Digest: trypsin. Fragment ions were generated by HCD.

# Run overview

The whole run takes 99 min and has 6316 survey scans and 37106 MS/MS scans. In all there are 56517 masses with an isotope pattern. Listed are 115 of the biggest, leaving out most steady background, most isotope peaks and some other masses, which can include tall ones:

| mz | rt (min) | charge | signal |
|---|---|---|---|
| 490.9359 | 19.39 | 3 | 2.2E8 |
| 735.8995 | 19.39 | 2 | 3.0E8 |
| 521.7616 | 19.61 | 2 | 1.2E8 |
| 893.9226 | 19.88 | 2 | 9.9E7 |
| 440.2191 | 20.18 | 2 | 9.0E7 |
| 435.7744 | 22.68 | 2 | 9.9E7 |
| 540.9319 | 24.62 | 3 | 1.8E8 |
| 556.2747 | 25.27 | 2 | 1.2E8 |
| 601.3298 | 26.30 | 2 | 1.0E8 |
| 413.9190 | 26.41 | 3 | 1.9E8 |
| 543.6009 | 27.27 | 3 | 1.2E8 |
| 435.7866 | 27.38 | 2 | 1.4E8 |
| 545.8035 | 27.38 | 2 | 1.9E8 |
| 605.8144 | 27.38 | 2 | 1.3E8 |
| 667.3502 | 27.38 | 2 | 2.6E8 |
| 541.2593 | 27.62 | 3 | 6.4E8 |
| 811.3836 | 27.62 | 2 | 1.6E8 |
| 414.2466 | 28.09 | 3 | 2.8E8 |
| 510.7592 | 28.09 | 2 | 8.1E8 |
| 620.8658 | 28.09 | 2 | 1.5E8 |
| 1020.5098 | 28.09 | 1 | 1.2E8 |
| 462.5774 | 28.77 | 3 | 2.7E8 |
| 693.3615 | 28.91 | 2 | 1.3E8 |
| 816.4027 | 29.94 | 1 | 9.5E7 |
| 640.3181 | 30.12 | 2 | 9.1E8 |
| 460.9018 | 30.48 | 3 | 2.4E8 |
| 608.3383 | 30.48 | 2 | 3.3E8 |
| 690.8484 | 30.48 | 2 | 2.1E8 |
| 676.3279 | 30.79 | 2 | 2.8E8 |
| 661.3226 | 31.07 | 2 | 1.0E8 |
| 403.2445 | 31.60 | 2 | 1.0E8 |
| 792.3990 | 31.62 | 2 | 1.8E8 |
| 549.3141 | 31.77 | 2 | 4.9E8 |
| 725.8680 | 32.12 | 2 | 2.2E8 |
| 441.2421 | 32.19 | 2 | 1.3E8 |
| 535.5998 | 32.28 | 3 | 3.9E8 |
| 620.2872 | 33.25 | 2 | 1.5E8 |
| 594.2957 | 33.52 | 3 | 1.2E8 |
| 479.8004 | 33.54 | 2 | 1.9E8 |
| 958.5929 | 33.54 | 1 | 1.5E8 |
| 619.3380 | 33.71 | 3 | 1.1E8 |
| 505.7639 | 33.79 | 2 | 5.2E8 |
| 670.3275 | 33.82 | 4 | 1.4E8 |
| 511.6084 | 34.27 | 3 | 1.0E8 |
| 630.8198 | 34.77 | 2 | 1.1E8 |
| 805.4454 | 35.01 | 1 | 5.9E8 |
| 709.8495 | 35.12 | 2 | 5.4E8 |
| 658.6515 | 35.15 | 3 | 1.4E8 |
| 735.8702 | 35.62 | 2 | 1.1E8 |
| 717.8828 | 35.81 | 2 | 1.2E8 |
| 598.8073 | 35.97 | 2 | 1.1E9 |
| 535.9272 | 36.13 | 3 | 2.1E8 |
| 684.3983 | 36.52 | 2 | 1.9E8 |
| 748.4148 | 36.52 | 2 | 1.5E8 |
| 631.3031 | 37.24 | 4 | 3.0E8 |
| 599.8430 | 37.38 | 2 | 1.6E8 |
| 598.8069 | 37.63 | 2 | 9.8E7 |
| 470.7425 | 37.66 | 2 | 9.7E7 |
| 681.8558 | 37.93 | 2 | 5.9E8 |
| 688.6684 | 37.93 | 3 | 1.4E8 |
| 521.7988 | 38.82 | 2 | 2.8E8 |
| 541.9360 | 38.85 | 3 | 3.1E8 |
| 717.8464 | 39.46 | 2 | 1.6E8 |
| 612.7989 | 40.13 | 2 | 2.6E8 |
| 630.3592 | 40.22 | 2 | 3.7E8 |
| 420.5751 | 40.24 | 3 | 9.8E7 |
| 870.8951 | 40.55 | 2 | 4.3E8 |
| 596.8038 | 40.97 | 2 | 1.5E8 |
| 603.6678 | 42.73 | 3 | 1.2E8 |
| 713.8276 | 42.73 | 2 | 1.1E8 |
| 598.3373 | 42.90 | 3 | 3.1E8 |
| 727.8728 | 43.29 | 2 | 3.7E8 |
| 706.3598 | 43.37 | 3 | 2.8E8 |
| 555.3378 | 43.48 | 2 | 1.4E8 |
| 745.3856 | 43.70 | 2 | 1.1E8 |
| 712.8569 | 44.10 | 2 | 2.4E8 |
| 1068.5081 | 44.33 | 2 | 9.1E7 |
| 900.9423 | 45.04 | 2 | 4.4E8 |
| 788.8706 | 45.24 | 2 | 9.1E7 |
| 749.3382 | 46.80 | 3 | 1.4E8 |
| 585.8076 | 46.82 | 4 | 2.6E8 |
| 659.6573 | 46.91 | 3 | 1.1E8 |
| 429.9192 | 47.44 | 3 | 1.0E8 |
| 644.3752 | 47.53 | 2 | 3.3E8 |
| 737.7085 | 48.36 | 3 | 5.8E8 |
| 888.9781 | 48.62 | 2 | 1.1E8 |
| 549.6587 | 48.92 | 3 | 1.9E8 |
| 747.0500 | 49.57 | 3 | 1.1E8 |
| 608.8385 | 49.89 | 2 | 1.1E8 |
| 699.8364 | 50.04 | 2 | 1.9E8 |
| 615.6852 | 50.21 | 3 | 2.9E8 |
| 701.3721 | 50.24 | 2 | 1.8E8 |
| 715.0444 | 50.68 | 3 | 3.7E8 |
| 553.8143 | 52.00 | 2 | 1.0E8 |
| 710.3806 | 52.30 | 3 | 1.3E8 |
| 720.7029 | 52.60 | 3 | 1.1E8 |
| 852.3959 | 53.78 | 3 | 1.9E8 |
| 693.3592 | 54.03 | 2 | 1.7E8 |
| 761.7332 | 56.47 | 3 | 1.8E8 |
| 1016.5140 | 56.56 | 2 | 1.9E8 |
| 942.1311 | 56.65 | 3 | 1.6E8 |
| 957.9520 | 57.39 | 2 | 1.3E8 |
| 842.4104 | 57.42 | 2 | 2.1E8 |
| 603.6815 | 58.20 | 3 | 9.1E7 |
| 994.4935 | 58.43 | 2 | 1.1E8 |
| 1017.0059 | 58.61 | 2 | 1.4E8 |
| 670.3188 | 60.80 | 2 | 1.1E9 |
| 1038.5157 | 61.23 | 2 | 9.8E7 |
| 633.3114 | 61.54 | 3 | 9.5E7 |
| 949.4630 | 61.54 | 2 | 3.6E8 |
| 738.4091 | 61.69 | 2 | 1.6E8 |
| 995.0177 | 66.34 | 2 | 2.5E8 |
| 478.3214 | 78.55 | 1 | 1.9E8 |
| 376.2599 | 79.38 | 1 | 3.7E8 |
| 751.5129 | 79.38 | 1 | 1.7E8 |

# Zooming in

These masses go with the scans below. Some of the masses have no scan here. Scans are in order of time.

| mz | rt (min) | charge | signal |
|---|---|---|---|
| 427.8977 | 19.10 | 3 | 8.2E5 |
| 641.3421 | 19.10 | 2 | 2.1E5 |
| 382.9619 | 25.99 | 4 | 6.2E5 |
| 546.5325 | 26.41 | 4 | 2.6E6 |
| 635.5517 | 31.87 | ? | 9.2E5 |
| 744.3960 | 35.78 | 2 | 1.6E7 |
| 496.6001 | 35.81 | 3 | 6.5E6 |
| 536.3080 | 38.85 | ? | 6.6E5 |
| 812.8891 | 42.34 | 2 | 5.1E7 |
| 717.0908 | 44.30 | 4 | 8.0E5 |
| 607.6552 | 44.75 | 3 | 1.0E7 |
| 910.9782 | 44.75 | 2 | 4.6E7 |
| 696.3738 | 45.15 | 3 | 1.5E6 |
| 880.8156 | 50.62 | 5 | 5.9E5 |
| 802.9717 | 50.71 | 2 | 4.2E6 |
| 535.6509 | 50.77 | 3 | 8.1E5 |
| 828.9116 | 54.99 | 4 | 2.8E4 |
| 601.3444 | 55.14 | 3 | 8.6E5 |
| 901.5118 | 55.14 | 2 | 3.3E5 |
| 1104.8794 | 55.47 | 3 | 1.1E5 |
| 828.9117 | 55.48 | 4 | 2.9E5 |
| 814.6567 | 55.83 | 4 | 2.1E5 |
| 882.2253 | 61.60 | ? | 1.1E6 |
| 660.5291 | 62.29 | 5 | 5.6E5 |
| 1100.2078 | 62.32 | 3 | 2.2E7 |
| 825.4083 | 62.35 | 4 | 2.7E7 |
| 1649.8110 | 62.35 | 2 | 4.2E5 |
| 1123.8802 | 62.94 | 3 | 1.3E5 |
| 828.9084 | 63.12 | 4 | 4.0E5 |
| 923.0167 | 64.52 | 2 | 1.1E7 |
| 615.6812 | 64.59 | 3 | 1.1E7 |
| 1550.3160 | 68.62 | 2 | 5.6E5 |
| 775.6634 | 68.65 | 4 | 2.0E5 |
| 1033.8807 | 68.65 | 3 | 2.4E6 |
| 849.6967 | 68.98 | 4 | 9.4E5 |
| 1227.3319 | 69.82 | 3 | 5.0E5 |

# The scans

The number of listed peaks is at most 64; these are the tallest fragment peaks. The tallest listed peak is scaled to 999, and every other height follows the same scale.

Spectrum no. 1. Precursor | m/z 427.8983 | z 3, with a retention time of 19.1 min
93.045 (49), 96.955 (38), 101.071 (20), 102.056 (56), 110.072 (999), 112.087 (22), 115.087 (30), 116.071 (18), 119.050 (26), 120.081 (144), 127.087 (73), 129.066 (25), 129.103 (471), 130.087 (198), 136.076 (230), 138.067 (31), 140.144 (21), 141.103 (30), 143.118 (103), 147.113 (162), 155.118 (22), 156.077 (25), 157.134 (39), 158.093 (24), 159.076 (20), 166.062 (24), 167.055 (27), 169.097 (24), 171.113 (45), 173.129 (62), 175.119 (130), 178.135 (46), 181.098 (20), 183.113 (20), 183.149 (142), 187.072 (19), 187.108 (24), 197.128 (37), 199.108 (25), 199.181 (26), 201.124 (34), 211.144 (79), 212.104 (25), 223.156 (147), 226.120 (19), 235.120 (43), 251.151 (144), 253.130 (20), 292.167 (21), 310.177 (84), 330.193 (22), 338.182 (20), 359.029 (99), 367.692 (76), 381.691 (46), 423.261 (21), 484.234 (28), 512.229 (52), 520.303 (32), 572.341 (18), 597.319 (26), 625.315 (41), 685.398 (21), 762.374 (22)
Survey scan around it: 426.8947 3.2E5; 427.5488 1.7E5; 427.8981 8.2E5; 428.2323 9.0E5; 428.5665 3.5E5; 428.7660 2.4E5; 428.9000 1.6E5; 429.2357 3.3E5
Marked peaks:
mz,ion
147.11,y1
310.18,y2
423.26,y3
251.15,b2
338.18,b3
512.23,b4
625.32,b5
762.37,b6
381.69,b6^2+
129.10,y1-18
130.09,y1-17
292.17,y2-18
223.16,a2
484.23,a4
597.32,a5
173.13,int(LS-28)
183.11,int(LS-18)
183.15,int(PI-28)
201.12,int(LS)
211.14,int(PI)
235.12,int(HP)
110.07,imm(H)
136.08,imm(Y)
Proposed sequence: HLSC[+71.0371]LHPIYK (90%)

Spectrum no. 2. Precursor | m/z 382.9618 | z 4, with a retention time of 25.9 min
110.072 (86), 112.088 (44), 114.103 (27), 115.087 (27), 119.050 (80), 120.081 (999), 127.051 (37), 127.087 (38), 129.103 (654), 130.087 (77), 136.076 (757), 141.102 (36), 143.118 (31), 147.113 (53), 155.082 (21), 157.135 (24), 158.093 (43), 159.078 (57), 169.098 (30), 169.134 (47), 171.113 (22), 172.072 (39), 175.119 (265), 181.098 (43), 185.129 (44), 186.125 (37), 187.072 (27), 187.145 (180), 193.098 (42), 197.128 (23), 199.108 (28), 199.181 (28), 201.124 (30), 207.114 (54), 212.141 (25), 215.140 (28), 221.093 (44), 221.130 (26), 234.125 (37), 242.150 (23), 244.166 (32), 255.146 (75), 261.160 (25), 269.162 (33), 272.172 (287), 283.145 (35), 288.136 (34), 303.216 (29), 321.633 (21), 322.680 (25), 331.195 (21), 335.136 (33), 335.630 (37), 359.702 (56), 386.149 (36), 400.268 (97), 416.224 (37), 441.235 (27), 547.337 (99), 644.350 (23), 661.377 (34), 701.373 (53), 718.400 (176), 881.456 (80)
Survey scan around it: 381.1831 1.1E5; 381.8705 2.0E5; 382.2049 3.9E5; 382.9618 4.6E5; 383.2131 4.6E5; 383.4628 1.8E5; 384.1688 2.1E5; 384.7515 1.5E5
Marked peaks:
mz,ion
175.12,y1
272.17,y2
400.27,y3
547.34,y4
661.38,y5
331.20,y5^2+
221.13,y5^3+
718.40,y6
359.70,y6^2+
881.46,y7
441.24,y7^2+
215.14,b2
158.09,y1-17
255.15,y2-17
644.35,y5-17
322.68,y5-17^2+
701.37,y6-17
197.13,b2-18
242.15,b5-18^2+
187.15,a2
159.08,int(GT)
172.07,int(GN)
186.13,int(KG)
193.10,int(YG-28)
221.09,int(YG)
335.14,int(YGN)
112.09,imm(R-17)
120.08,imm(F)
136.08,imm(Y)
Proposed sequence: TLKGTFYGNFKPR (99%)

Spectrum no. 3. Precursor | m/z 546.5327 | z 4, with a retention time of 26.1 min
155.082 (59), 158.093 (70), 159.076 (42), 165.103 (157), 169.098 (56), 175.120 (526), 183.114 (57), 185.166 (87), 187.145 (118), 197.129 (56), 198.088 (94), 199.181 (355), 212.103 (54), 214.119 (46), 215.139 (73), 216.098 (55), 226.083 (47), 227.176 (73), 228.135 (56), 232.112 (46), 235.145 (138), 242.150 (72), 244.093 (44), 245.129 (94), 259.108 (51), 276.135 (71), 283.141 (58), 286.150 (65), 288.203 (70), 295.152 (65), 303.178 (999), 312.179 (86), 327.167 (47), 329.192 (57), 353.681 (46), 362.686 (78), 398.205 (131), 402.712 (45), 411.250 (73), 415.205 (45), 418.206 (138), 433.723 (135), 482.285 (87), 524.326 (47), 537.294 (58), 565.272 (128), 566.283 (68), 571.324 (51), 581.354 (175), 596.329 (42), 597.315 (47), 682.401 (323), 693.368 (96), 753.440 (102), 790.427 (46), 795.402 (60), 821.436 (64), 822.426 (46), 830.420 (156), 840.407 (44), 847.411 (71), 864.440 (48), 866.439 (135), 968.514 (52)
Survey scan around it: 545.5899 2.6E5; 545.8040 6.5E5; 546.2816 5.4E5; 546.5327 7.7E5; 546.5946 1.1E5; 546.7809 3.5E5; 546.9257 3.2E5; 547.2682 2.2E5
Marked peaks: none
Proposed sequence: unknown

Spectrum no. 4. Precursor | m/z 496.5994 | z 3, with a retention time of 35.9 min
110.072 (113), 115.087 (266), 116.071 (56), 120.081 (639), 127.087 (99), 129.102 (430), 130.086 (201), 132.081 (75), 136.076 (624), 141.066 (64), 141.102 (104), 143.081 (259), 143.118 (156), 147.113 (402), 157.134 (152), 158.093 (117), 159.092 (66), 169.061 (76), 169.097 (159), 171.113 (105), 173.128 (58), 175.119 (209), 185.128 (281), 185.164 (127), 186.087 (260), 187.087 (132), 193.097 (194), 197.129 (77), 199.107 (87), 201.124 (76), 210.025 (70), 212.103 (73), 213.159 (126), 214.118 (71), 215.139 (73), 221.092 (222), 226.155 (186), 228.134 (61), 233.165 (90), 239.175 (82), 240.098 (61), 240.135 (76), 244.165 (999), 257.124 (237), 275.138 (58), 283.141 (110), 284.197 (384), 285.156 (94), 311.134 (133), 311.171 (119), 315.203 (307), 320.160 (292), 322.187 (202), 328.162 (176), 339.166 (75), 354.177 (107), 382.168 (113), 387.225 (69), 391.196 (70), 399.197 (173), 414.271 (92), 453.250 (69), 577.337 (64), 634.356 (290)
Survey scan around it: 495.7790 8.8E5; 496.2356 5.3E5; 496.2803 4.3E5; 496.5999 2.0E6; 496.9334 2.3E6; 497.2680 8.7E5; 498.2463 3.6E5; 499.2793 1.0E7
Marked peaks:
mz,ion
147.11,y1
244.17,y2
315.20,y3
414.27,y4
577.34,y5
634.36,y6
143.08,b2
214.12,b3
328.16,b4
399.20,b5
129.10,y1-18
130.09,y1-17
226.16,y2-18
311.13,b4-17
382.17,b5-17
115.09,a2
228.13,int(GAV)
257.12,int(AAN)
285.16,int(NAV)
320.16,int(VGY)
391.20,int(AVGY)
136.08,imm(Y)
Proposed sequence: AAANAVEGAVGYVAPK (99%)

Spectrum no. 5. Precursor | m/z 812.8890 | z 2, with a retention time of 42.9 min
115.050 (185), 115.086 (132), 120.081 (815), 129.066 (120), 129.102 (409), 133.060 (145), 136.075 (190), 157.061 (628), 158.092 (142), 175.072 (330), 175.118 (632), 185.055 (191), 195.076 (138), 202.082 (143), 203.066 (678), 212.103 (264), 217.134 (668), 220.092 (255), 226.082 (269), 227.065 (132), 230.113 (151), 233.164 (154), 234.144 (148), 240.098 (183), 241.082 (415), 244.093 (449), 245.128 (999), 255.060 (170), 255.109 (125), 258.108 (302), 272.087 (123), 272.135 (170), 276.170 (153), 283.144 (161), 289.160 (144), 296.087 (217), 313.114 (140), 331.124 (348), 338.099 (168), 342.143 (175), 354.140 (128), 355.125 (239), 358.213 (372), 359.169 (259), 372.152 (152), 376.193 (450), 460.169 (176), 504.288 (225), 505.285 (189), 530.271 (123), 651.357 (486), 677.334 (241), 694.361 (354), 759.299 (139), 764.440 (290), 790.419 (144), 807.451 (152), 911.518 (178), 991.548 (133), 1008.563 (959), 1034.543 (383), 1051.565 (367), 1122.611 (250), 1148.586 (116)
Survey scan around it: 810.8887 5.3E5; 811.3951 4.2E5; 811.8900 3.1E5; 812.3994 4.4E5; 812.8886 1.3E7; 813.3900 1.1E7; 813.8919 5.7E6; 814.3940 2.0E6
Marked peaks: none
Proposed sequence: no peptide assigned

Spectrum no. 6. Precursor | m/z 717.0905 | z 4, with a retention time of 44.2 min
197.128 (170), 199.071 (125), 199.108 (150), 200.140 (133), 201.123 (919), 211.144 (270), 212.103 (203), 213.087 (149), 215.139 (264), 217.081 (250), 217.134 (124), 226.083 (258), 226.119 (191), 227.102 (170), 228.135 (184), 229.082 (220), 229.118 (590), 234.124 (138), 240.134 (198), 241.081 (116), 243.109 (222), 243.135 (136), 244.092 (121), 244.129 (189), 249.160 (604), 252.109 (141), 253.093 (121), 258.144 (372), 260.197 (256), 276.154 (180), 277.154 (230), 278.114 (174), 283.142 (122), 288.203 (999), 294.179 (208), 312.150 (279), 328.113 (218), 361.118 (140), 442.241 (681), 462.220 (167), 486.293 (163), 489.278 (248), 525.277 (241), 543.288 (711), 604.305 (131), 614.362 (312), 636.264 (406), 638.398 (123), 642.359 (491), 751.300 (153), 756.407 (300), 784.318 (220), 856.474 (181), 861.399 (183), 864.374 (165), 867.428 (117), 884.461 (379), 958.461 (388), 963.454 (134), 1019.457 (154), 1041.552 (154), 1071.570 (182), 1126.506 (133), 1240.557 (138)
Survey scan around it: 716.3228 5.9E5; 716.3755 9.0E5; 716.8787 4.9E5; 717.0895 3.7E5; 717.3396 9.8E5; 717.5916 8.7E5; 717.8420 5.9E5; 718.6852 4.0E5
Marked peaks:
mz,ion
276.15,y2
462.22,y4
636.26,y5
751.30,y6
864.37,y7
963.45,y8
1126.51,y9
1240.56,y10
442.24,b4
543.29,b5
642.36,b6
756.41,b7
884.46,b8
258.14,y2-18
525.28,b5-18
867.43,b8-17
614.36,a6
228.14,int(GLG)
361.12,int(C[+71.0371]GE)
Proposed sequence: RIGDTVNQVGLGYDHNYVLDC[+71.0371]GEEK (90%)

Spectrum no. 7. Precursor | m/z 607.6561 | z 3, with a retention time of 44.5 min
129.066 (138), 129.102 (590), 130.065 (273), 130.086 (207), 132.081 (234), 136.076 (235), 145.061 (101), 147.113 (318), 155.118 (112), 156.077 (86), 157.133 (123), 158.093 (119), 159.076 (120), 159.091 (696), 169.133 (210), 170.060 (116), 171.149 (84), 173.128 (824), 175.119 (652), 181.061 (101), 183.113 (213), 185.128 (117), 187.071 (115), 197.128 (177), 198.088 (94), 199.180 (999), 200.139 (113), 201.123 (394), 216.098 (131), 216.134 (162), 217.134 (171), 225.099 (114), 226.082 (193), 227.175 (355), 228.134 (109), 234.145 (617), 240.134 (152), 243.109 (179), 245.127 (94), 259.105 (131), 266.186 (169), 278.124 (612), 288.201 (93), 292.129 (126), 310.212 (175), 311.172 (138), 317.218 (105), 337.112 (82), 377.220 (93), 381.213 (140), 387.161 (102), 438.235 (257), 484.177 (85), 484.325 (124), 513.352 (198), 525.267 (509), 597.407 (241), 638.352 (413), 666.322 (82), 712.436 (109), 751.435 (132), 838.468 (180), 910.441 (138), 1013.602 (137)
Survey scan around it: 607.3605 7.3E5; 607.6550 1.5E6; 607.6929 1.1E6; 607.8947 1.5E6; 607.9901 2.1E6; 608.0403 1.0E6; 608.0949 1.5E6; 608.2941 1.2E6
Marked peaks:
mz,ion
147.11,y1
234.15,y2
381.21,y3
438.24,y4
525.27,y5
638.35,y6
751.44,y7
838.47,y8
227.18,b2
129.10,y1-18
130.09,y1-17
216.13,y2-18
199.18,a2
259.11,int(SGN)
292.13,int(SGF)
387.16,int(SGNQ)
Proposed sequence: LLSGNQNQQSILSGFSK (99%)

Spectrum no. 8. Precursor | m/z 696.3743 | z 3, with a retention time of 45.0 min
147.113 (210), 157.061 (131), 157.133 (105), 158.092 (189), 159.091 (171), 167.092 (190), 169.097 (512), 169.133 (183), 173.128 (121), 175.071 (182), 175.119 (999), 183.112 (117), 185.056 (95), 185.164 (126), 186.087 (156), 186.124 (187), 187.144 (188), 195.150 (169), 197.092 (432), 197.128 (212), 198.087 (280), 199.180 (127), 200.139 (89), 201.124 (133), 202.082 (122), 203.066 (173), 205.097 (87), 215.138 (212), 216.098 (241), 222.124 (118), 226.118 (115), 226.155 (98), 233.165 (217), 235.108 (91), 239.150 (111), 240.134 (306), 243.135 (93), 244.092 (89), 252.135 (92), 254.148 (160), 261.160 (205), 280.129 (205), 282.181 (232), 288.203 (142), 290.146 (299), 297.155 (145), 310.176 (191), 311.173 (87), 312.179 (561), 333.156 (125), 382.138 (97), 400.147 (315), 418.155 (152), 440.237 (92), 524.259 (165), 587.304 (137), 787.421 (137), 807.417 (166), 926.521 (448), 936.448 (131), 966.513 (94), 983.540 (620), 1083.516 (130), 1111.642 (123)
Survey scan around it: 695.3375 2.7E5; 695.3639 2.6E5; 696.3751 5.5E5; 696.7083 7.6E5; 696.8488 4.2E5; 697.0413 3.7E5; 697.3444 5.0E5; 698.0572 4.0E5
Marked peaks:
mz,ion
175.12,y1
440.24,y3
587.30,y4
787.42,y6
983.54,y8
1111.64,y9
203.07,b2
418.16,b4
158.09,y1-17
966.51,y8-17
185.06,b2-18
400.15,b4-18
175.07,a2
333.16,int(FGQ)
Proposed sequence: DSNTLLFGQKPVTVFAH[+57.0215]R (30%)

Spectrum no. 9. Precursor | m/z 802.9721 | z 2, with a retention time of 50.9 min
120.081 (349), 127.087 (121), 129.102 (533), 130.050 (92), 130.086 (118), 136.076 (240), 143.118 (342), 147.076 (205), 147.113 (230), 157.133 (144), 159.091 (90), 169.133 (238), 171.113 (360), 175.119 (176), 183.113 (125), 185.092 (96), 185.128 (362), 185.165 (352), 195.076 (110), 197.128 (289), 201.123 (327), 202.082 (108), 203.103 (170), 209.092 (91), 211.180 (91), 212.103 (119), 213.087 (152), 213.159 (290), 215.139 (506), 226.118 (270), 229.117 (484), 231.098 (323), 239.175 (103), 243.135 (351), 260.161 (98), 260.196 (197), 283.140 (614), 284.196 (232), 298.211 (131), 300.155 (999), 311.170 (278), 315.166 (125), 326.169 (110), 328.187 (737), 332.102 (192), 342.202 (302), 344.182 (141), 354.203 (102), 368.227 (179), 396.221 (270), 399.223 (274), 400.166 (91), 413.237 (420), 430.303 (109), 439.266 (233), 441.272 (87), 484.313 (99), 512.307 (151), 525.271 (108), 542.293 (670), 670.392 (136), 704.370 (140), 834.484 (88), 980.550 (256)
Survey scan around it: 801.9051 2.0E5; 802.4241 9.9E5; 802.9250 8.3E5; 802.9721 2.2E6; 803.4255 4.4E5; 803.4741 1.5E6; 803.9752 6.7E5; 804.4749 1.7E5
Marked peaks:
mz,ion
147.08,y1
260.16,y2
542.29,y5
670.39,y6
980.55,y9
213.16,b2
328.19,b3
441.27,b4
512.31,b5
130.05,y1-17
243.14,y2-17
525.27,y5-17
185.17,a2
484.31,a5
283.14,int(PGQ)
298.21,int(LAI)
300.16,int(DLA)
311.17,int(PVN)
342.20,int(LDL)
396.22,int(PGQL)
413.24,int(LDLA)
439.27,int(PVNK)
Proposed sequence: VLDLAIPVNKPGQLQ (99%)

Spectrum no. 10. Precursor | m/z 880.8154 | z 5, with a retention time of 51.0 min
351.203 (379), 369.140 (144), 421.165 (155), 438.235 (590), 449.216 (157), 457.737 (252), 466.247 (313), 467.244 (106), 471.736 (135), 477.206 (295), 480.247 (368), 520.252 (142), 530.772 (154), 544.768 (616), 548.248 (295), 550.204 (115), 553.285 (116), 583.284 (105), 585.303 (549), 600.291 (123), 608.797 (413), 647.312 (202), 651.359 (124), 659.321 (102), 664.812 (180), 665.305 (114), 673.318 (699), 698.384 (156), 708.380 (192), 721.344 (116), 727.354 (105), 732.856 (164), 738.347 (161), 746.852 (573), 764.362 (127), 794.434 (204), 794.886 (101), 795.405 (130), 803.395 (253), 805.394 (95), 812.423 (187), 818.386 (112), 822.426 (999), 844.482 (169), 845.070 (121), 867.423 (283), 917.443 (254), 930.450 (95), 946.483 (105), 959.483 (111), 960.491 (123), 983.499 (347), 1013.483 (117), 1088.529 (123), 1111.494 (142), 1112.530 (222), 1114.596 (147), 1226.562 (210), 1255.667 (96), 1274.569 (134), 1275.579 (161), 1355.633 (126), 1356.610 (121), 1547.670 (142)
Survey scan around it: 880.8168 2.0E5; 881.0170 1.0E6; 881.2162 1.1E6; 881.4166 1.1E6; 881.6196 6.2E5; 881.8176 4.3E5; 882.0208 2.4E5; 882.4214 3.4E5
Marked peaks:
mz,ion
351.20,y3
438.24,y4
585.30,y5
698.38,y6
812.42,y7
983.50,y9
1112.53,y10
1355.63,y12
467.24,b3
651.36,b5
708.38,b6
822.43,b7
959.48,b8
480.25,b8^2+
1088.53,b9
544.77,b9^2+
608.80,b10^2+
673.32,b11^2+
449.22,b11^3+
746.85,b12^2+
803.40,b13^2+
867.42,b14^2+
721.34,b17^3+
795.41,y7-17
805.39,b7-17
471.74,b8-17^2+
664.81,b11-17^2+
738.35,b12-17^2+
794.89,b13-17^2+
794.43,a7
960.49,b8 M+1
Proposed sequence: RFYLAGNHEQEFLQYQHQQGGKQEQENEGNNIFSGFK (99%)

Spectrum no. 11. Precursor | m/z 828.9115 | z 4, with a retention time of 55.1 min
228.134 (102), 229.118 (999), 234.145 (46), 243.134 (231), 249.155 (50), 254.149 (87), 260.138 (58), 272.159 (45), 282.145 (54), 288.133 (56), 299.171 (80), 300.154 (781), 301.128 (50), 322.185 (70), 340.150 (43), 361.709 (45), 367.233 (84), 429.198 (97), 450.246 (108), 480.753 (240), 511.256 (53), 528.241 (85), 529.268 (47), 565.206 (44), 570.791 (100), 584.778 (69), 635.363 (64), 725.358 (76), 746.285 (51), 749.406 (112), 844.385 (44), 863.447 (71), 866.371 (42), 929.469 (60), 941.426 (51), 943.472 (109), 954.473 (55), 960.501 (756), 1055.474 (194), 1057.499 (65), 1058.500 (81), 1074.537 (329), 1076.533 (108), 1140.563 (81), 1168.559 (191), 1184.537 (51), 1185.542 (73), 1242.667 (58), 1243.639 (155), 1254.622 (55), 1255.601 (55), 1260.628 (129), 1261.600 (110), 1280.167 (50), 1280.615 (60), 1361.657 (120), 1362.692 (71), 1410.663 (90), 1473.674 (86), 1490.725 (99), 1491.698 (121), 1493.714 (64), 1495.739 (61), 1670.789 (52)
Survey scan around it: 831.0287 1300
Marked peaks:
mz,ion
322.19,y2
450.25,y3
635.36,y4
749.41,y5
863.45,y6
960.50,y7
480.75,y7^2+
1074.54,y8
1260.63,y9
1361.66,y10
1490.73,y11
229.12,b2
300.15,b3
943.47,y7-17
1057.50,y8-17
529.27,y8-17^2+
1473.67,y11-17
282.15,b3-18
1168.56,b21-17^2+
272.16,a3
228.13,int(GGL)
243.13,int(LE)
260.14,int(TW-28)
288.13,int(TW)
301.13,int(WN)
429.20,int(DALE)
725.36,int(PDNRIE)
1058.50,y8-17 M+1
Proposed sequence: LDALEPDNRIESEGGLIETWNPNNK[+57.0215]QFR (40%)

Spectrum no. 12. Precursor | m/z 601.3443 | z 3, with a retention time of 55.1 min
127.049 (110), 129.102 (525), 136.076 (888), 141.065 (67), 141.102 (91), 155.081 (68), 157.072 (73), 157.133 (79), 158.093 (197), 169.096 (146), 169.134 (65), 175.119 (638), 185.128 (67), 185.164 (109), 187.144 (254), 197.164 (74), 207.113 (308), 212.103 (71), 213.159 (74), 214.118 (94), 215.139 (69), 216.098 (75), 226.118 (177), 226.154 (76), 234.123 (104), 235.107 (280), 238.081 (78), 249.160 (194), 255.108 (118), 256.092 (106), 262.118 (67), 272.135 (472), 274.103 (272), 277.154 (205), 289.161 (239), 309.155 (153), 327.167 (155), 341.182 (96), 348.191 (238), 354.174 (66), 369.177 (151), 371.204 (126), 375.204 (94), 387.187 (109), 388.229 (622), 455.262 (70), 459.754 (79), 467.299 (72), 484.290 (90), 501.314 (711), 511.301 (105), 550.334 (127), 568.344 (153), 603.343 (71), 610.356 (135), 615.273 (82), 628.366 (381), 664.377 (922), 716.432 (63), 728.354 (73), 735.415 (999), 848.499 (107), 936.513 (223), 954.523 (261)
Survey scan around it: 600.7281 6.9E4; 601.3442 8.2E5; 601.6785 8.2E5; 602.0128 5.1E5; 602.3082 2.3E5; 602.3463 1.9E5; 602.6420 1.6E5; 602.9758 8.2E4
Marked peaks:
mz,ion
175.12,y1
289.16,y2
388.23,y3
501.31,y4
664.38,y5
735.42,y6
848.50,y7
274.10,b3
387.19,b4
628.37,b6
954.52,b10
158.09,y1-17
272.14,y2-17
371.20,y3-17
484.29,y4-17
256.09,b3-18
369.18,b4-18
610.36,b6-18
936.51,b10-18
141.10,int(PA-28)
157.13,int(IA-28)
169.10,int(PA)
185.13,int(IA)
185.16,int(LV-28)
187.14,int(TI-28)
207.11,int(AY-28)
213.16,int(LV)
214.12,int(VN)
215.14,int(TI)
226.12,int(PAG)
235.11,int(AY)
249.16,int(YL-28)
277.15,int(YL)
327.17,int(PAGT)
348.19,int(IAY)
136.08,imm(Y)
Proposed sequence: GDTIKLPAGTIAYLVNR (99%)

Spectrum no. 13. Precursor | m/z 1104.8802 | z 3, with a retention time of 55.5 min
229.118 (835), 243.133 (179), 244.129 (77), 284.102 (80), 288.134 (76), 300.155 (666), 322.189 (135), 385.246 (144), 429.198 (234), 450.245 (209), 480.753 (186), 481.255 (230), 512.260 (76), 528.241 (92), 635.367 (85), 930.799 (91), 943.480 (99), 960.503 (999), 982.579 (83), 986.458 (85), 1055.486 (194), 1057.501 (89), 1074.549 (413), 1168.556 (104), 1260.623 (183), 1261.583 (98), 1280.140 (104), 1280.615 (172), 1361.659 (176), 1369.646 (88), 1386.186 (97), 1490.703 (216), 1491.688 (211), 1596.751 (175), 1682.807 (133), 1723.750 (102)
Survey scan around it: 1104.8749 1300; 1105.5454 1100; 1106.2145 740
Marked peaks:
mz,ion
322.19,y2
450.25,y3
635.37,y4
960.50,y7
480.75,y7^2+
1074.55,y8
1260.62,y9
1361.66,y10
1490.70,y11
1280.14,y21^2+
1386.19,y23^2+
229.12,b2
300.16,b3
1596.75,b15
943.48,y7-17
1057.50,y8-17
1168.56,b21-17^2+
243.13,int(LE)
288.13,int(TW)
429.20,int(DALE)
Proposed sequence: LDALEPDNRIESEGGLIETWNPNNK[+57.0215]QFR (40%)

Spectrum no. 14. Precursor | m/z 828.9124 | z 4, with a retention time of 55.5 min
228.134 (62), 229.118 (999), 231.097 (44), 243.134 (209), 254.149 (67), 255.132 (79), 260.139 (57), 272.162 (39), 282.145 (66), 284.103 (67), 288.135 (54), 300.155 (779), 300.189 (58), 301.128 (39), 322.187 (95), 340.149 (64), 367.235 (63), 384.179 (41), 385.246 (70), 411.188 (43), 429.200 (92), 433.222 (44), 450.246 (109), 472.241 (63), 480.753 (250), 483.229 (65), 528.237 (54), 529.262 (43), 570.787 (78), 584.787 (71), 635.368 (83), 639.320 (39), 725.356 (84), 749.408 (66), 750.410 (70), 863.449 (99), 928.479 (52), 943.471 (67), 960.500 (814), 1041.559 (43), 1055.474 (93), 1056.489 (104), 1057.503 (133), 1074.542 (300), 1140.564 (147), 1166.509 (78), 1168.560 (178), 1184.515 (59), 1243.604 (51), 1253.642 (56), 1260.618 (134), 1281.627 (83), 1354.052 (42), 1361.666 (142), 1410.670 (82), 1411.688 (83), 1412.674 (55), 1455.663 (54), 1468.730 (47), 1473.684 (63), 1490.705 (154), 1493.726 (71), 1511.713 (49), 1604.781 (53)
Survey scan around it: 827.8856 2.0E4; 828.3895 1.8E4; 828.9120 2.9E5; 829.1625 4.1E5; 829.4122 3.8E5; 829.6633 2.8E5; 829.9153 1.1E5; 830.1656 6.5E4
Marked peaks:
mz,ion
322.19,y2
450.25,y3
635.37,y4
749.41,y5
863.45,y6
960.50,y7
480.75,y7^2+
1074.54,y8
1260.62,y9
1361.67,y10
1490.71,y11
229.12,b2
300.16,b3
433.22,y3-17
943.47,y7-17
472.24,y7-17^2+
1057.50,y8-17
529.26,y8-17^2+
1243.60,y9-17
1473.68,y11-17
282.15,b3-18
1168.56,b21-17^2+
272.16,a3
228.13,int(GGL)
231.10,int(ET)
243.13,int(LE)
260.14,int(TW-28)
288.14,int(TW)
301.13,int(WN)
429.20,int(DALE)
483.23,int(PDNR)
639.32,int(PNNK[+57.0215]Q)
725.36,int(PDNRIE)
Proposed sequence: LDALEPDNRIESEGGLIETWNPNNK[+57.0215]QFR (40%)

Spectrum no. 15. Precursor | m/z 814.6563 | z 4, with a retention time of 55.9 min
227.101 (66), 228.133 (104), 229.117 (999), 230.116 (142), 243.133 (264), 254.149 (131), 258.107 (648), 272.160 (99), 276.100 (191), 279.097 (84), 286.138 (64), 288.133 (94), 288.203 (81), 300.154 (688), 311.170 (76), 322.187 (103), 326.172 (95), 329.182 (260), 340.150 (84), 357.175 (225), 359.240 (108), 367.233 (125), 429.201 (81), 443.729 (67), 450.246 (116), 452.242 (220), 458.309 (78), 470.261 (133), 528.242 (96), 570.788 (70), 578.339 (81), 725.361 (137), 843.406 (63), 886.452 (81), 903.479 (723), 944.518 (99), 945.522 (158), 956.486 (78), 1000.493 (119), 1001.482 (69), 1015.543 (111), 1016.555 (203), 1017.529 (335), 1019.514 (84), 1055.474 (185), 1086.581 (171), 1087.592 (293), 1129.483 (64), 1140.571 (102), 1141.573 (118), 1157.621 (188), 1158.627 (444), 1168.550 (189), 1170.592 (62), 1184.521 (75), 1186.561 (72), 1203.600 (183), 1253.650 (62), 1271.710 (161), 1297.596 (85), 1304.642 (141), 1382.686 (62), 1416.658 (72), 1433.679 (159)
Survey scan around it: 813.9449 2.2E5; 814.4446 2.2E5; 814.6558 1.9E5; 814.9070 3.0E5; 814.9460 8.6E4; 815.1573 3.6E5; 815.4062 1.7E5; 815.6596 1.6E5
Marked peaks:
mz,ion
322.19,y2
450.25,y3
578.34,y4
903.48,y7
452.24,y7^2+
1017.53,y8
1203.60,y9
1304.64,y10
1433.68,y11
229.12,b2
300.15,b3
886.45,y7-17
443.73,y7-17^2+
1000.49,y8-17
1416.66,y11-17
1168.55,b21-17^2+
272.16,a3
227.10,int(EP)
228.13,int(GGL)
243.13,int(LE)
288.13,int(TW)
357.18,int(EGGL)
725.36,int(PDNRIE)
Proposed sequence: LDALEPDNRIESEGGLIETWNPNNKQFR (90%)

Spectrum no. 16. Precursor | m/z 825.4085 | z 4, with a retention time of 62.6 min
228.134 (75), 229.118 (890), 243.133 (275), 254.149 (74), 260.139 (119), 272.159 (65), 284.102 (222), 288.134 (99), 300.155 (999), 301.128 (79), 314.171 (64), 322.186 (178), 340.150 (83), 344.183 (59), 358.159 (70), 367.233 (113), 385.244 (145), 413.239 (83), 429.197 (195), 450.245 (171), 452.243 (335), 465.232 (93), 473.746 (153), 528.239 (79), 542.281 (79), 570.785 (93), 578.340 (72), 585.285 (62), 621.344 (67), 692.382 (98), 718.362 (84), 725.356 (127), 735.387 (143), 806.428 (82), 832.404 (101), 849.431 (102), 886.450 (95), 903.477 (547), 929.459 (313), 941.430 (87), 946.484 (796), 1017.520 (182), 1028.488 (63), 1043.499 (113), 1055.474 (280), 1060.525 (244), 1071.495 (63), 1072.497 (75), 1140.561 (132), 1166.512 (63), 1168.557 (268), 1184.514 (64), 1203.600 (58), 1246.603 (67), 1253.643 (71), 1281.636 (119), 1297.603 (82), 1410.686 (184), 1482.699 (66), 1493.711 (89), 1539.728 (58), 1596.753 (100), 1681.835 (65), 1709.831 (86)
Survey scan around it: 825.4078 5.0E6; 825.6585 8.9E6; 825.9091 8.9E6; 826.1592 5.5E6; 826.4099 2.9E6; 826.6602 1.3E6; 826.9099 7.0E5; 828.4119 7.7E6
Compared with scan 15, this peptide measures about 43.01 Da heavier. Recurring here: that scan's b2, b3, y2 and y3. Moved by the same mass, divided by the ion's charge: scan 15's y4 to 621.34, y7 to 946.48, y7^2+ to 473.75, y8 to 1060.53, y9 to 1246.60.
Marked peaks:
mz,ion
322.19,y2
450.25,y3
621.34,y4
735.39,y5
849.43,y6
946.48,y7
473.75,y7^2+
1060.53,y8
1246.60,y9
229.12,b2
300.16,b3
413.24,b4
542.28,b5
1482.70,b13
1539.73,b14
1596.75,b15
1709.83,b16
718.36,y5-17
832.40,y6-17
929.46,y7-17
465.23,y7-17^2+
1043.50,y8-17
1168.56,b21-17^2+
272.16,a3
385.24,a4
1681.84,a16
228.13,int(GGL)
243.13,int(LE)
260.14,int(TW-28)
288.13,int(TW)
301.13,int(WN)
314.17,int(ALE)
344.18,int(IET)
429.20,int(DALE)
725.36,int(PDNRIE)
Proposed sequence: LDALEPDNRIESEGGLIETWNPNNK[+43.0058]QFR (90%)

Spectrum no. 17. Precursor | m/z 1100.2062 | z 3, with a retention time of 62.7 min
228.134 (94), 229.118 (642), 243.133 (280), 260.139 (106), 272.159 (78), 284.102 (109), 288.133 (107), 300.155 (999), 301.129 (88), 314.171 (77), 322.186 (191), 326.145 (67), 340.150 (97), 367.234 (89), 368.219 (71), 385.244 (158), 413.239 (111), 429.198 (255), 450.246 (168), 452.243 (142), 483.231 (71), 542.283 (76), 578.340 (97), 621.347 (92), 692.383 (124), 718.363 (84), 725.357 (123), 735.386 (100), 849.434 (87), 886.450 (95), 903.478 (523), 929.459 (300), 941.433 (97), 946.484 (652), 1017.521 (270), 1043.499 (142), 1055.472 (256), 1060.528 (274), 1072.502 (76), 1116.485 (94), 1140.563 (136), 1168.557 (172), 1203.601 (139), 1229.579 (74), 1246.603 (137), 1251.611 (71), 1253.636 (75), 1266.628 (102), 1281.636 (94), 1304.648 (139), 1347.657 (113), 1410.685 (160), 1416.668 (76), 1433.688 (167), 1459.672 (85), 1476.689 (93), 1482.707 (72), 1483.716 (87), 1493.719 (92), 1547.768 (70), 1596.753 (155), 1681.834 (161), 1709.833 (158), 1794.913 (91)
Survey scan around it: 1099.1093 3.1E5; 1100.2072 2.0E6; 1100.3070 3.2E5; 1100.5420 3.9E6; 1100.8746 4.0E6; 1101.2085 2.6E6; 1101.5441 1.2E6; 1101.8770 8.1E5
The same neutral mass as scan 16, at another charge and at about the same time. Shared peaks include scan 16's y2, y3, y4, y5, y6, y7, y8 and y9.
Marked peaks:
mz,ion
322.19,y2
450.25,y3
621.35,y4
735.39,y5
849.43,y6
946.48,y7
1060.53,y8
1246.60,y9
1347.66,y10
1476.69,y11
229.12,b2
300.16,b3
413.24,b4
542.28,b5
1266.63,b11
1482.71,b13
1596.75,b15
1709.83,b16
718.36,y5-17
929.46,y7-17
1043.50,y8-17
1229.58,y9-17
1459.67,y11-17
1072.50,y18-18^2+
1168.56,b21-17^2+
1416.67,b25-17^2+
272.16,a3
385.24,a4
1681.83,a16
228.13,int(GGL)
243.13,int(LE)
260.14,int(TW-28)
288.13,int(TW)
301.13,int(WN)
314.17,int(ALE)
326.15,int(NPN)
429.20,int(DALE)
483.23,int(PDNR)
725.36,int(PDNRIE)
1483.72,b13 M+1
Proposed sequence: LDALEPDNRIESEGGLIETWNPNNK[+43.0058]QFR (90%)

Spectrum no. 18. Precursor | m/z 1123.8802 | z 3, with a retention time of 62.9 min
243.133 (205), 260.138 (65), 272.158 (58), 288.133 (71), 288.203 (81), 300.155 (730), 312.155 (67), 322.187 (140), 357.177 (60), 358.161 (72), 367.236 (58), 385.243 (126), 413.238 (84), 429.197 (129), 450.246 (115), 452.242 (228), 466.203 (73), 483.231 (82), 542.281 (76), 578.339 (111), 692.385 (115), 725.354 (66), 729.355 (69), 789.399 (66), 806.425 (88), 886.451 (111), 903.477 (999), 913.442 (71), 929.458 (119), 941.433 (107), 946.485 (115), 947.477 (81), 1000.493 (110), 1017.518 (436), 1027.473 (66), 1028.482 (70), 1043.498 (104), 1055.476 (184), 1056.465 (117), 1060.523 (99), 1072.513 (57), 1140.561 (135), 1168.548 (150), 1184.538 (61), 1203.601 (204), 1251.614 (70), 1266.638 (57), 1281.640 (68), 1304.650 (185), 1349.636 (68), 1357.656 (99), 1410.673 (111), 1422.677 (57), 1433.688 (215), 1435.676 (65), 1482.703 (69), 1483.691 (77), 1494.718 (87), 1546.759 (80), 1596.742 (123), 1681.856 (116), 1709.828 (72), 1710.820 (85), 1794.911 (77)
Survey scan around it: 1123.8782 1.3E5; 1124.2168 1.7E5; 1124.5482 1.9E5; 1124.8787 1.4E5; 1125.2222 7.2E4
Marked peaks: none
Proposed sequence: no peptide assigned

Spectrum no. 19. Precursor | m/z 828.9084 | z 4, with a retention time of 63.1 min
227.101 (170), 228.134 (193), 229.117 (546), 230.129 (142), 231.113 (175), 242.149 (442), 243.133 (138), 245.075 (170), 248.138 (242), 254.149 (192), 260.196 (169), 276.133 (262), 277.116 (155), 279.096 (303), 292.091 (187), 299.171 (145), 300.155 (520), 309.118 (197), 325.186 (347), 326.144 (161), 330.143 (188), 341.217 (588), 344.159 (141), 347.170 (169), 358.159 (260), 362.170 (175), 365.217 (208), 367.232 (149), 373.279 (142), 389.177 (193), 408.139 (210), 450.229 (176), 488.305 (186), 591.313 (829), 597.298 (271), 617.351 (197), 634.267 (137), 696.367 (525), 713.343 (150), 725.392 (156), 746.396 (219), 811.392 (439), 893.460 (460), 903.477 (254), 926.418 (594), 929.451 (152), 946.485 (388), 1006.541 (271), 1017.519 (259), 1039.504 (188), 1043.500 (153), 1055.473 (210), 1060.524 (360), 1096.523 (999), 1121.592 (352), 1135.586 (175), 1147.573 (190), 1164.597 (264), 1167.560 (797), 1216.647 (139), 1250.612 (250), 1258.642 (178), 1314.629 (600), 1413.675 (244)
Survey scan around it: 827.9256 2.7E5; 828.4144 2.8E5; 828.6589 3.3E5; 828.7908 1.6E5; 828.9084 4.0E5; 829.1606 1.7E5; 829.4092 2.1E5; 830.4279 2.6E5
Marked peaks:
mz,ion
903.48,y7
1017.52,y8
229.12,b2
300.16,b3
Proposed sequence: LDALE[+57.0215]PDNRIESEGGLIETWNPNNKQFR (10%); or LDALEPDNRIE[+57.0215]SEGGLIETWNPNNKQFR (5%); or LDALEPDNRIESE[+57.0215]GGLIETWNPNNKQFR (5%); or LDALEPDNRIESEGGLIE[+57.0215]TWNPNNKQFR (5%)
The site of the modification is ambiguous.

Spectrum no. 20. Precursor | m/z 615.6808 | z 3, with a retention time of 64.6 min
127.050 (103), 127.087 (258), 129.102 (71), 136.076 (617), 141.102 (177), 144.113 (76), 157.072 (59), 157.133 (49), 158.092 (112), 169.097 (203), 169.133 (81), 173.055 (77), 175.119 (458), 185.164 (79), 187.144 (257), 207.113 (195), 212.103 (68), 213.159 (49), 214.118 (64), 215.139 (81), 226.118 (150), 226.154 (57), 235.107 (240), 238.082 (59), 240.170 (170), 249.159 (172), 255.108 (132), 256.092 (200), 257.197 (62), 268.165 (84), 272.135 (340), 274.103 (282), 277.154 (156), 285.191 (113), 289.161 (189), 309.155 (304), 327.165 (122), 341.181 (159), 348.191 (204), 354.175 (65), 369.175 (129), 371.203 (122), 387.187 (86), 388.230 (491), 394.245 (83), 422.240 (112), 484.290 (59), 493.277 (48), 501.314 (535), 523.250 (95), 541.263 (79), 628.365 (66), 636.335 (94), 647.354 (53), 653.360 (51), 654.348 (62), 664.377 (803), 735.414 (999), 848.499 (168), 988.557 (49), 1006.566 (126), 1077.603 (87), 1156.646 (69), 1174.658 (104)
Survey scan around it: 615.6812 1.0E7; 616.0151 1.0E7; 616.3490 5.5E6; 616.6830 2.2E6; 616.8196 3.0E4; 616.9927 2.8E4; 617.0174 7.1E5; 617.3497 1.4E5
Against scan 12, the neutral mass is about 43.01 Da heavier. Recurring here: that scan's b4, y1, y2, y3, y4, y5, y6 and y7.
Marked peaks:
mz,ion
175.12,y1
289.16,y2
388.23,y3
501.31,y4
664.38,y5
735.41,y6
848.50,y7
1006.57,y9
1077.60,y10
1174.66,y11
173.06,b2
274.10,b3
387.19,b4
158.09,y1-17
272.14,y2-17
371.20,y3-17
484.29,y4-17
647.35,y5-17
988.56,y9-18
1156.65,y11-18
256.09,b3-18
369.18,b4-18
541.26,b5-17
653.36,b6-18
654.35,b6-17
141.10,int(PA-28)
169.10,int(PA)
185.16,int(LV-28)
187.14,int(TI-28)
207.11,int(AY-28)
213.16,int(LV)
214.12,int(VN)
215.14,int(TI)
226.12,int(PAG)
235.11,int(AY)
249.16,int(YL-28)
257.20,int(IK[+43.0058]-28)
277.15,int(YL)
285.19,int(IK[+43.0058])
327.17,int(PAGT)
348.19,int(IAY)
136.08,imm(Y)
Proposed sequence: GDTIK[+43.0058]LPAGTIAYLVNR (90%)

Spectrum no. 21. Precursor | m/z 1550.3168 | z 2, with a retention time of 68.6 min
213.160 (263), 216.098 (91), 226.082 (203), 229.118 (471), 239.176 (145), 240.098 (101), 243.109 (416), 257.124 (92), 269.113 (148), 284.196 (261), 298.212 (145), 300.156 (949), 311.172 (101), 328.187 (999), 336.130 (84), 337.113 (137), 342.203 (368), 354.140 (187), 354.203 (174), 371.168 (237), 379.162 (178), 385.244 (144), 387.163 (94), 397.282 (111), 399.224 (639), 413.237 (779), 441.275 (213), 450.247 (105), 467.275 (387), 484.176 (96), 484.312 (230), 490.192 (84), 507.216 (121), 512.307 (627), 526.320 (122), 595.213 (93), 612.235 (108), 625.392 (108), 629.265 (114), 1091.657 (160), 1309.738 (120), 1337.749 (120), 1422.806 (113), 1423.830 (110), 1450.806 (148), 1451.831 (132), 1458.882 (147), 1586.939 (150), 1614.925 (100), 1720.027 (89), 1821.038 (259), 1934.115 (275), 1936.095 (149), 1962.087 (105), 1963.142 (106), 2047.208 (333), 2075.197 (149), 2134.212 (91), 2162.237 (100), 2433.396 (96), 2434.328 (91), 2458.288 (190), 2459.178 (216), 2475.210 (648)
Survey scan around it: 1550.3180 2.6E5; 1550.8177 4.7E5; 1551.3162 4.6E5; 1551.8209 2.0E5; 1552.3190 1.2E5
Marked peaks:
mz,ion
269.11,y2
213.16,b2
328.19,b3
441.28,b4
512.31,b5
625.39,b6
1091.66,b10
1614.93,b15
2075.20,b19
2162.24,b20
379.16,y3-18
507.22,y4-18
484.31,a5
1586.94,a15
2047.21,a19
298.21,int(LAI)
300.16,int(DLA)
311.17,int(PVN)
342.20,int(LDL)
371.17,int(QNQ)
387.16,int(SGNQ)
413.24,int(LDLA)
467.28,int(PVNR)
Proposed sequence: VLDLAIPVNRPGQLQSFLLSGNQNQQSY (90%)

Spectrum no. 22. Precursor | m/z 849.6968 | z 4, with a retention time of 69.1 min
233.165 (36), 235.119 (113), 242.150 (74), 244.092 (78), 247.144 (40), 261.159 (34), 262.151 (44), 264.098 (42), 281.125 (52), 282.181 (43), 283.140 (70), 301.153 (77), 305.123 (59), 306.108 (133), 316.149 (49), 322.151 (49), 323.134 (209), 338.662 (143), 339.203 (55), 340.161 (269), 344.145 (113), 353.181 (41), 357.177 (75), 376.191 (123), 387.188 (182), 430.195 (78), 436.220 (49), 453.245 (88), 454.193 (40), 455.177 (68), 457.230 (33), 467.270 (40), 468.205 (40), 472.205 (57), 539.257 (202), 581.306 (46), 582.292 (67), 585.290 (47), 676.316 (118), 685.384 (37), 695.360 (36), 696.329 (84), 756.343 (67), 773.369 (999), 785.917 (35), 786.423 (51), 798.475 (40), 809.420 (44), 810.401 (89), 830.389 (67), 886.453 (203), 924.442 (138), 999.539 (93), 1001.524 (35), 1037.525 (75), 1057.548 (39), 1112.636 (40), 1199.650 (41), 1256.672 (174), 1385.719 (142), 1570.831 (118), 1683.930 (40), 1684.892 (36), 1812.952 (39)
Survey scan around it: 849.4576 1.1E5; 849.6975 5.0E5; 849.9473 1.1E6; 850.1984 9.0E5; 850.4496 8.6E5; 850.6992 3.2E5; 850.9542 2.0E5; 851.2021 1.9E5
Marked peaks:
mz,ion
262.15,y2
376.19,y3
539.26,y4
676.32,y5
338.66,y5^2+
773.37,y6
387.19,y6^2+
886.45,y7
999.54,y8
1199.65,y10
1256.67,y11
1385.72,y12
1570.83,y13
785.92,y13^2+
1683.93,y14
1812.95,y15
340.16,b3
453.25,b4
581.31,b5
696.33,b6
809.42,b7
924.44,b8
1037.53,b9
756.34,y6-17
322.15,b3-18
323.13,b3-17
436.22,b4-17
233.17,int(IF-28)
235.12,int(PH)
242.15,int(QL)
244.09,int(QD)
247.14,int(FV)
261.16,int(IF)
283.14,int(VNS-18)
301.15,int(VNS)
316.15,int(SVE)
339.20,int(PQL)
344.15,int(DLD)
357.18,int(LQD)
430.20,int(NSVE)
457.23,int(DLDI)
472.21,int(QDLD)
582.29,int(PQLQD)
786.42,y13^2+ M+1
Proposed sequence: NPQLQDLDIFVNSVEIK[+57.0215]EGSLLLPHYNSR (45%); or NPQLQDLDIFVNSVEIK[+57.0215]EGSILLPHYNSR (45%)
These differ only by I and L, which have the same mass.

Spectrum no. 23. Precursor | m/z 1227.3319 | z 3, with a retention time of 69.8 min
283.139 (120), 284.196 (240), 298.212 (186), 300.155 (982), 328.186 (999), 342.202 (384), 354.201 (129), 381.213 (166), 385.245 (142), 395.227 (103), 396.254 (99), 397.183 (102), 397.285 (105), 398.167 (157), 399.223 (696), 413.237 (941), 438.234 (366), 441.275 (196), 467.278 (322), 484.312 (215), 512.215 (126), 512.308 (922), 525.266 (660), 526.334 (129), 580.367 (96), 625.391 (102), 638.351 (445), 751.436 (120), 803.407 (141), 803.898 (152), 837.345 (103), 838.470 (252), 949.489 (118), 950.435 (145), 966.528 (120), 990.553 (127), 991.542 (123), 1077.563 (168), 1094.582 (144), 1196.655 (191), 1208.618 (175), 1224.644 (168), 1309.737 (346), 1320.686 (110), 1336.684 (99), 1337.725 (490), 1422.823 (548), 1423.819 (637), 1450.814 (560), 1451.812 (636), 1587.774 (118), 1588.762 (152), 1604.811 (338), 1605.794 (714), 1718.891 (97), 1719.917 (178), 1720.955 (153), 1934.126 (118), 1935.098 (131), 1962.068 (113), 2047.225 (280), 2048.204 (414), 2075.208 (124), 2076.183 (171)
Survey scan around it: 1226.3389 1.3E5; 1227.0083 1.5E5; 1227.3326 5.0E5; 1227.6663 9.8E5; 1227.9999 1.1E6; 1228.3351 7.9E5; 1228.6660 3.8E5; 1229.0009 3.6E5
Marked peaks:
mz,ion
381.21,y3
438.23,y4
525.27,y5
638.35,y6
751.44,y7
838.47,y8
966.53,y9
1094.58,y10
1208.62,y11
1336.68,y12
1605.79,y15
803.41,y15^2+
1718.89,y16
328.19,b3
441.28,b4
512.31,b5
625.39,b6
2075.21,b19
949.49,y9-17
1077.56,y10-17
1587.77,y15-18
1588.76,y15-17
484.31,a5
283.14,int(PGQ)
298.21,int(LAI)
300.16,int(DLA)
342.20,int(LDL)
398.17,int(PGN[+0.9840]Q)
413.24,int(LDLA)
Proposed sequence: VLDLAIPVNRPGQIQSFLLPGN[+0.9840]QNQQSILSGFSK (75%); or VLDLAIPVNRPGQIQSFLLPGNQ[+0.9840]NQQSILSGFSK (5%)
The site of the modification is ambiguous.

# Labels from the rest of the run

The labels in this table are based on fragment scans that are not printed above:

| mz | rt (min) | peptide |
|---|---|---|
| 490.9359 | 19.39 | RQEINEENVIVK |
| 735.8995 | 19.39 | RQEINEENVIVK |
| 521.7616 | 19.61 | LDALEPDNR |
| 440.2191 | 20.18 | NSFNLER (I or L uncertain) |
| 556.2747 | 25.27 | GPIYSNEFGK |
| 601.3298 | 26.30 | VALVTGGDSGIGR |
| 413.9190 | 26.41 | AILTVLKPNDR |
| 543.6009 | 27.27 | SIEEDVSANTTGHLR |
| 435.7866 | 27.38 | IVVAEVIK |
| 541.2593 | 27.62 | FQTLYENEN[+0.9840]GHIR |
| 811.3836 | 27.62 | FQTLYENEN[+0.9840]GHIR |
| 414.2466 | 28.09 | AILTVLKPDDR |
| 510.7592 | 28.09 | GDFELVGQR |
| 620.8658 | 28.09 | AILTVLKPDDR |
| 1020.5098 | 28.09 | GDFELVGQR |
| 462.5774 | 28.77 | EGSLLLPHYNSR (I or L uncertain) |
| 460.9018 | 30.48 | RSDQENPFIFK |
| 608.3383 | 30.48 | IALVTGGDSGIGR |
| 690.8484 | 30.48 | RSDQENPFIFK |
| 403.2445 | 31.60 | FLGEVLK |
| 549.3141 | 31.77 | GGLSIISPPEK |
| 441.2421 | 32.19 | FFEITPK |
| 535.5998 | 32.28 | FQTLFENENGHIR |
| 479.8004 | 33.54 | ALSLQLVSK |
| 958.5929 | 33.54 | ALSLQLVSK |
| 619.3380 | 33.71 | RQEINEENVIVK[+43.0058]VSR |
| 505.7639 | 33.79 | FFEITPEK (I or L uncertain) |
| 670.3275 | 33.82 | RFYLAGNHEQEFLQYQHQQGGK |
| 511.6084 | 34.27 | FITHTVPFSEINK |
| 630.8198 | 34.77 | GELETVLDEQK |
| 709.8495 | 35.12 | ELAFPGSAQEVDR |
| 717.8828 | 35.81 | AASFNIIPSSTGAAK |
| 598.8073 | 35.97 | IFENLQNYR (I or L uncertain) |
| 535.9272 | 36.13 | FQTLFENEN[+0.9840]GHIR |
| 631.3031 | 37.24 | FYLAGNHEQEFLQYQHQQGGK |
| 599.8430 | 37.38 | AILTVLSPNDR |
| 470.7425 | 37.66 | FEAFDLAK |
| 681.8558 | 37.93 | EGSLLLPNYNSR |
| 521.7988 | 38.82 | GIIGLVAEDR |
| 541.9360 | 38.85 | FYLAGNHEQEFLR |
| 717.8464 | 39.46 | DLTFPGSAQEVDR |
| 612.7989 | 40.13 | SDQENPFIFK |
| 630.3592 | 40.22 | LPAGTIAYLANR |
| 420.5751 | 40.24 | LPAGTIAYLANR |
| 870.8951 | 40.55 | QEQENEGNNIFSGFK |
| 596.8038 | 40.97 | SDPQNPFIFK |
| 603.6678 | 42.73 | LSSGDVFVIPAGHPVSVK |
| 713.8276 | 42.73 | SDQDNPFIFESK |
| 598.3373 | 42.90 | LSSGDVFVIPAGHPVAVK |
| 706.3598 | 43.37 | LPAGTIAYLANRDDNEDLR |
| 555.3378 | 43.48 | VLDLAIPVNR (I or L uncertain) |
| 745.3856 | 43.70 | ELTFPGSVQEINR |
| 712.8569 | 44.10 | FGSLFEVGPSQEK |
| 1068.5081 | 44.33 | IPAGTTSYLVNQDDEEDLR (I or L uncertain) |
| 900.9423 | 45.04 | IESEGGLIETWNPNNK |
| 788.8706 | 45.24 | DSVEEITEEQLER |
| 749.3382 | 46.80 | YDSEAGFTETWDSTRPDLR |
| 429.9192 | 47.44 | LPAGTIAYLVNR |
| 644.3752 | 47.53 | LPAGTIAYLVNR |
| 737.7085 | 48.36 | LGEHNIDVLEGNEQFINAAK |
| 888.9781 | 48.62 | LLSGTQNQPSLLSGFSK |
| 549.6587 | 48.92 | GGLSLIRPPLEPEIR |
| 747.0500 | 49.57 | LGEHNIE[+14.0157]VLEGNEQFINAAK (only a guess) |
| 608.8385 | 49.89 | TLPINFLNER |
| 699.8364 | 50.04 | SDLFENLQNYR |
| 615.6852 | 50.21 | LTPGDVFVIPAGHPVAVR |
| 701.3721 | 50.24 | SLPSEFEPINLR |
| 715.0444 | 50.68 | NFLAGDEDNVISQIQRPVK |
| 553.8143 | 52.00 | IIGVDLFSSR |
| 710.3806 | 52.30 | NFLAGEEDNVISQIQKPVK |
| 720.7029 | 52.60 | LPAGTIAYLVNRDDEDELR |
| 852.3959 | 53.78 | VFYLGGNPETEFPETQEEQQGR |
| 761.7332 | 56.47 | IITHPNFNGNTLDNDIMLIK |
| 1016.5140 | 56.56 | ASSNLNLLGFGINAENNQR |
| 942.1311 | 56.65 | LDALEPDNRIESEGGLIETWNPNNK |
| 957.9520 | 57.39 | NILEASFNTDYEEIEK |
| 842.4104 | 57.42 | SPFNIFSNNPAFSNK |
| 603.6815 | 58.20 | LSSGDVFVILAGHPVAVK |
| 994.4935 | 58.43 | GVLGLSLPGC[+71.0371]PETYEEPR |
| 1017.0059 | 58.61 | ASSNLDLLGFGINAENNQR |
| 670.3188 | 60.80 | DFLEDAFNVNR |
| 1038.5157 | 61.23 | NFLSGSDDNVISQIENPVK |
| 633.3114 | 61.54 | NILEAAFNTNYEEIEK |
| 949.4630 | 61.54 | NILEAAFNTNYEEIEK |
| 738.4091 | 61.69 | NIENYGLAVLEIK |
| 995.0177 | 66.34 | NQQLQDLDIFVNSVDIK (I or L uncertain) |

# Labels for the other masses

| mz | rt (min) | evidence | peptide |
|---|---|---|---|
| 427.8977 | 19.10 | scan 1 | HLSC[+71.0371]LHPIYK |
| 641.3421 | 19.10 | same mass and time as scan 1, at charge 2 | HLSC[+71.0371]LHPIYK |
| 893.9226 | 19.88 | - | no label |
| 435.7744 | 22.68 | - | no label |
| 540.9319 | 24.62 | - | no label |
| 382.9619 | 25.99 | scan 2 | TLKGTFYGNFKPR |
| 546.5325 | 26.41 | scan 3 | no label |
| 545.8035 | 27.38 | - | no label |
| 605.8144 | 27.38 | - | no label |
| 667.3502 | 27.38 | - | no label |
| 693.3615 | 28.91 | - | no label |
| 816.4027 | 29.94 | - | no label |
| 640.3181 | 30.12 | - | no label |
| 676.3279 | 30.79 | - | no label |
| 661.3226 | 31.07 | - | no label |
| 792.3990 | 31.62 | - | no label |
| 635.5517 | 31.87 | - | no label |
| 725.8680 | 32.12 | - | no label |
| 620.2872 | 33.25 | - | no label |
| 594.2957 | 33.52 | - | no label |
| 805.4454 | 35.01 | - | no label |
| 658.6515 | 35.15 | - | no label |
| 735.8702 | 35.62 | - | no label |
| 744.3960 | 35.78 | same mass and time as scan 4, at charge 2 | AAANAVEGAVGYVAPK |
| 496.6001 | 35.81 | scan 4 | AAANAVEGAVGYVAPK |
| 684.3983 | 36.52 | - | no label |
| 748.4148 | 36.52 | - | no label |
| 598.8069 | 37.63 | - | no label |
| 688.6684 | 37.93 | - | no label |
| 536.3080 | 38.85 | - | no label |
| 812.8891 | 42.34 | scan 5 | no label |
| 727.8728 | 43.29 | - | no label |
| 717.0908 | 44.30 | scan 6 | RIGDTVNQVGLGYDHNYVLDC[+71.0371]GEEK |
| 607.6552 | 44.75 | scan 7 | LLSGNQNQQSILSGFSK |
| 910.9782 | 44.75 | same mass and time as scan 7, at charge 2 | LLSGNQNQQSILSGFSK |
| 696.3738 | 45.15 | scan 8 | DSNTLLFGQKPVTVFAH[+57.0215]R (only a guess) |
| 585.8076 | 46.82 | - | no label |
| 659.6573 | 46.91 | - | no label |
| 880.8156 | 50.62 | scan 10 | RFYLAGNHEQEFLQYQHQQGGKQEQENEGNNIFSGFK |
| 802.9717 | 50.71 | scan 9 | VLDLAIPVNKPGQLQ |
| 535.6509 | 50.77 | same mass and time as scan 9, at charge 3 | VLDLAIPVNKPGQLQ |
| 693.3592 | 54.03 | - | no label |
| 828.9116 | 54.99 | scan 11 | LDALEPDNRIESEGGLIETWNPNNK[+57.0215]QFR (only a guess) |
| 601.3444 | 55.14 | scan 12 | GDTIKLPAGTIAYLVNR |
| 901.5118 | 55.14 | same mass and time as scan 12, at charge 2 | GDTIKLPAGTIAYLVNR |
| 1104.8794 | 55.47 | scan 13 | LDALEPDNRIESEGGLIETWNPNNK[+57.0215]QFR (only a guess) |
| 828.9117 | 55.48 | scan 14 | LDALEPDNRIESEGGLIETWNPNNK[+57.0215]QFR (only a guess) |
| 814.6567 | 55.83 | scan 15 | LDALEPDNRIESEGGLIETWNPNNKQFR |
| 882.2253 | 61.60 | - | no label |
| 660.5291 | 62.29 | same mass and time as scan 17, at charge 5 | LDALEPDNRIESEGGLIETWNPNNK[+43.0058]QFR |
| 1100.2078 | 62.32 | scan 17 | LDALEPDNRIESEGGLIETWNPNNK[+43.0058]QFR |
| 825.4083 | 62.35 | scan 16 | LDALEPDNRIESEGGLIETWNPNNK[+43.0058]QFR |
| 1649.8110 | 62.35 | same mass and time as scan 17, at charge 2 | LDALEPDNRIESEGGLIETWNPNNK[+43.0058]QFR |
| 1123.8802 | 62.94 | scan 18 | no label |
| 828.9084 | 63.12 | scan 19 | LDALE[+57.0215]PDNRIESEGGLIETWNPNNKQFR (only a guess) |
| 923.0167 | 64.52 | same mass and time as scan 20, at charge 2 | GDTIK[+43.0058]LPAGTIAYLVNR |
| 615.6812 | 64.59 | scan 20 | GDTIK[+43.0058]LPAGTIAYLVNR |
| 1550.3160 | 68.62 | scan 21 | VLDLAIPVNRPGQLQSFLLSGNQNQQSY |
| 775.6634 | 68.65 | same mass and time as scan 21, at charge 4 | VLDLAIPVNRPGQLQSFLLSGNQNQQSY |
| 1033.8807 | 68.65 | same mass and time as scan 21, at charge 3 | VLDLAIPVNRPGQLQSFLLSGNQNQQSY |
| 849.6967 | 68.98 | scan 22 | NPQLQDLDIFVNSVEIK[+57.0215]EGSLLLPHYNSR (I or L uncertain) |
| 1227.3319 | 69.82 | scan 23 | VLDLAIPVNRPGQIQSFLLPGN[+0.9840]QNQQSILSGFSK (site uncertain) |
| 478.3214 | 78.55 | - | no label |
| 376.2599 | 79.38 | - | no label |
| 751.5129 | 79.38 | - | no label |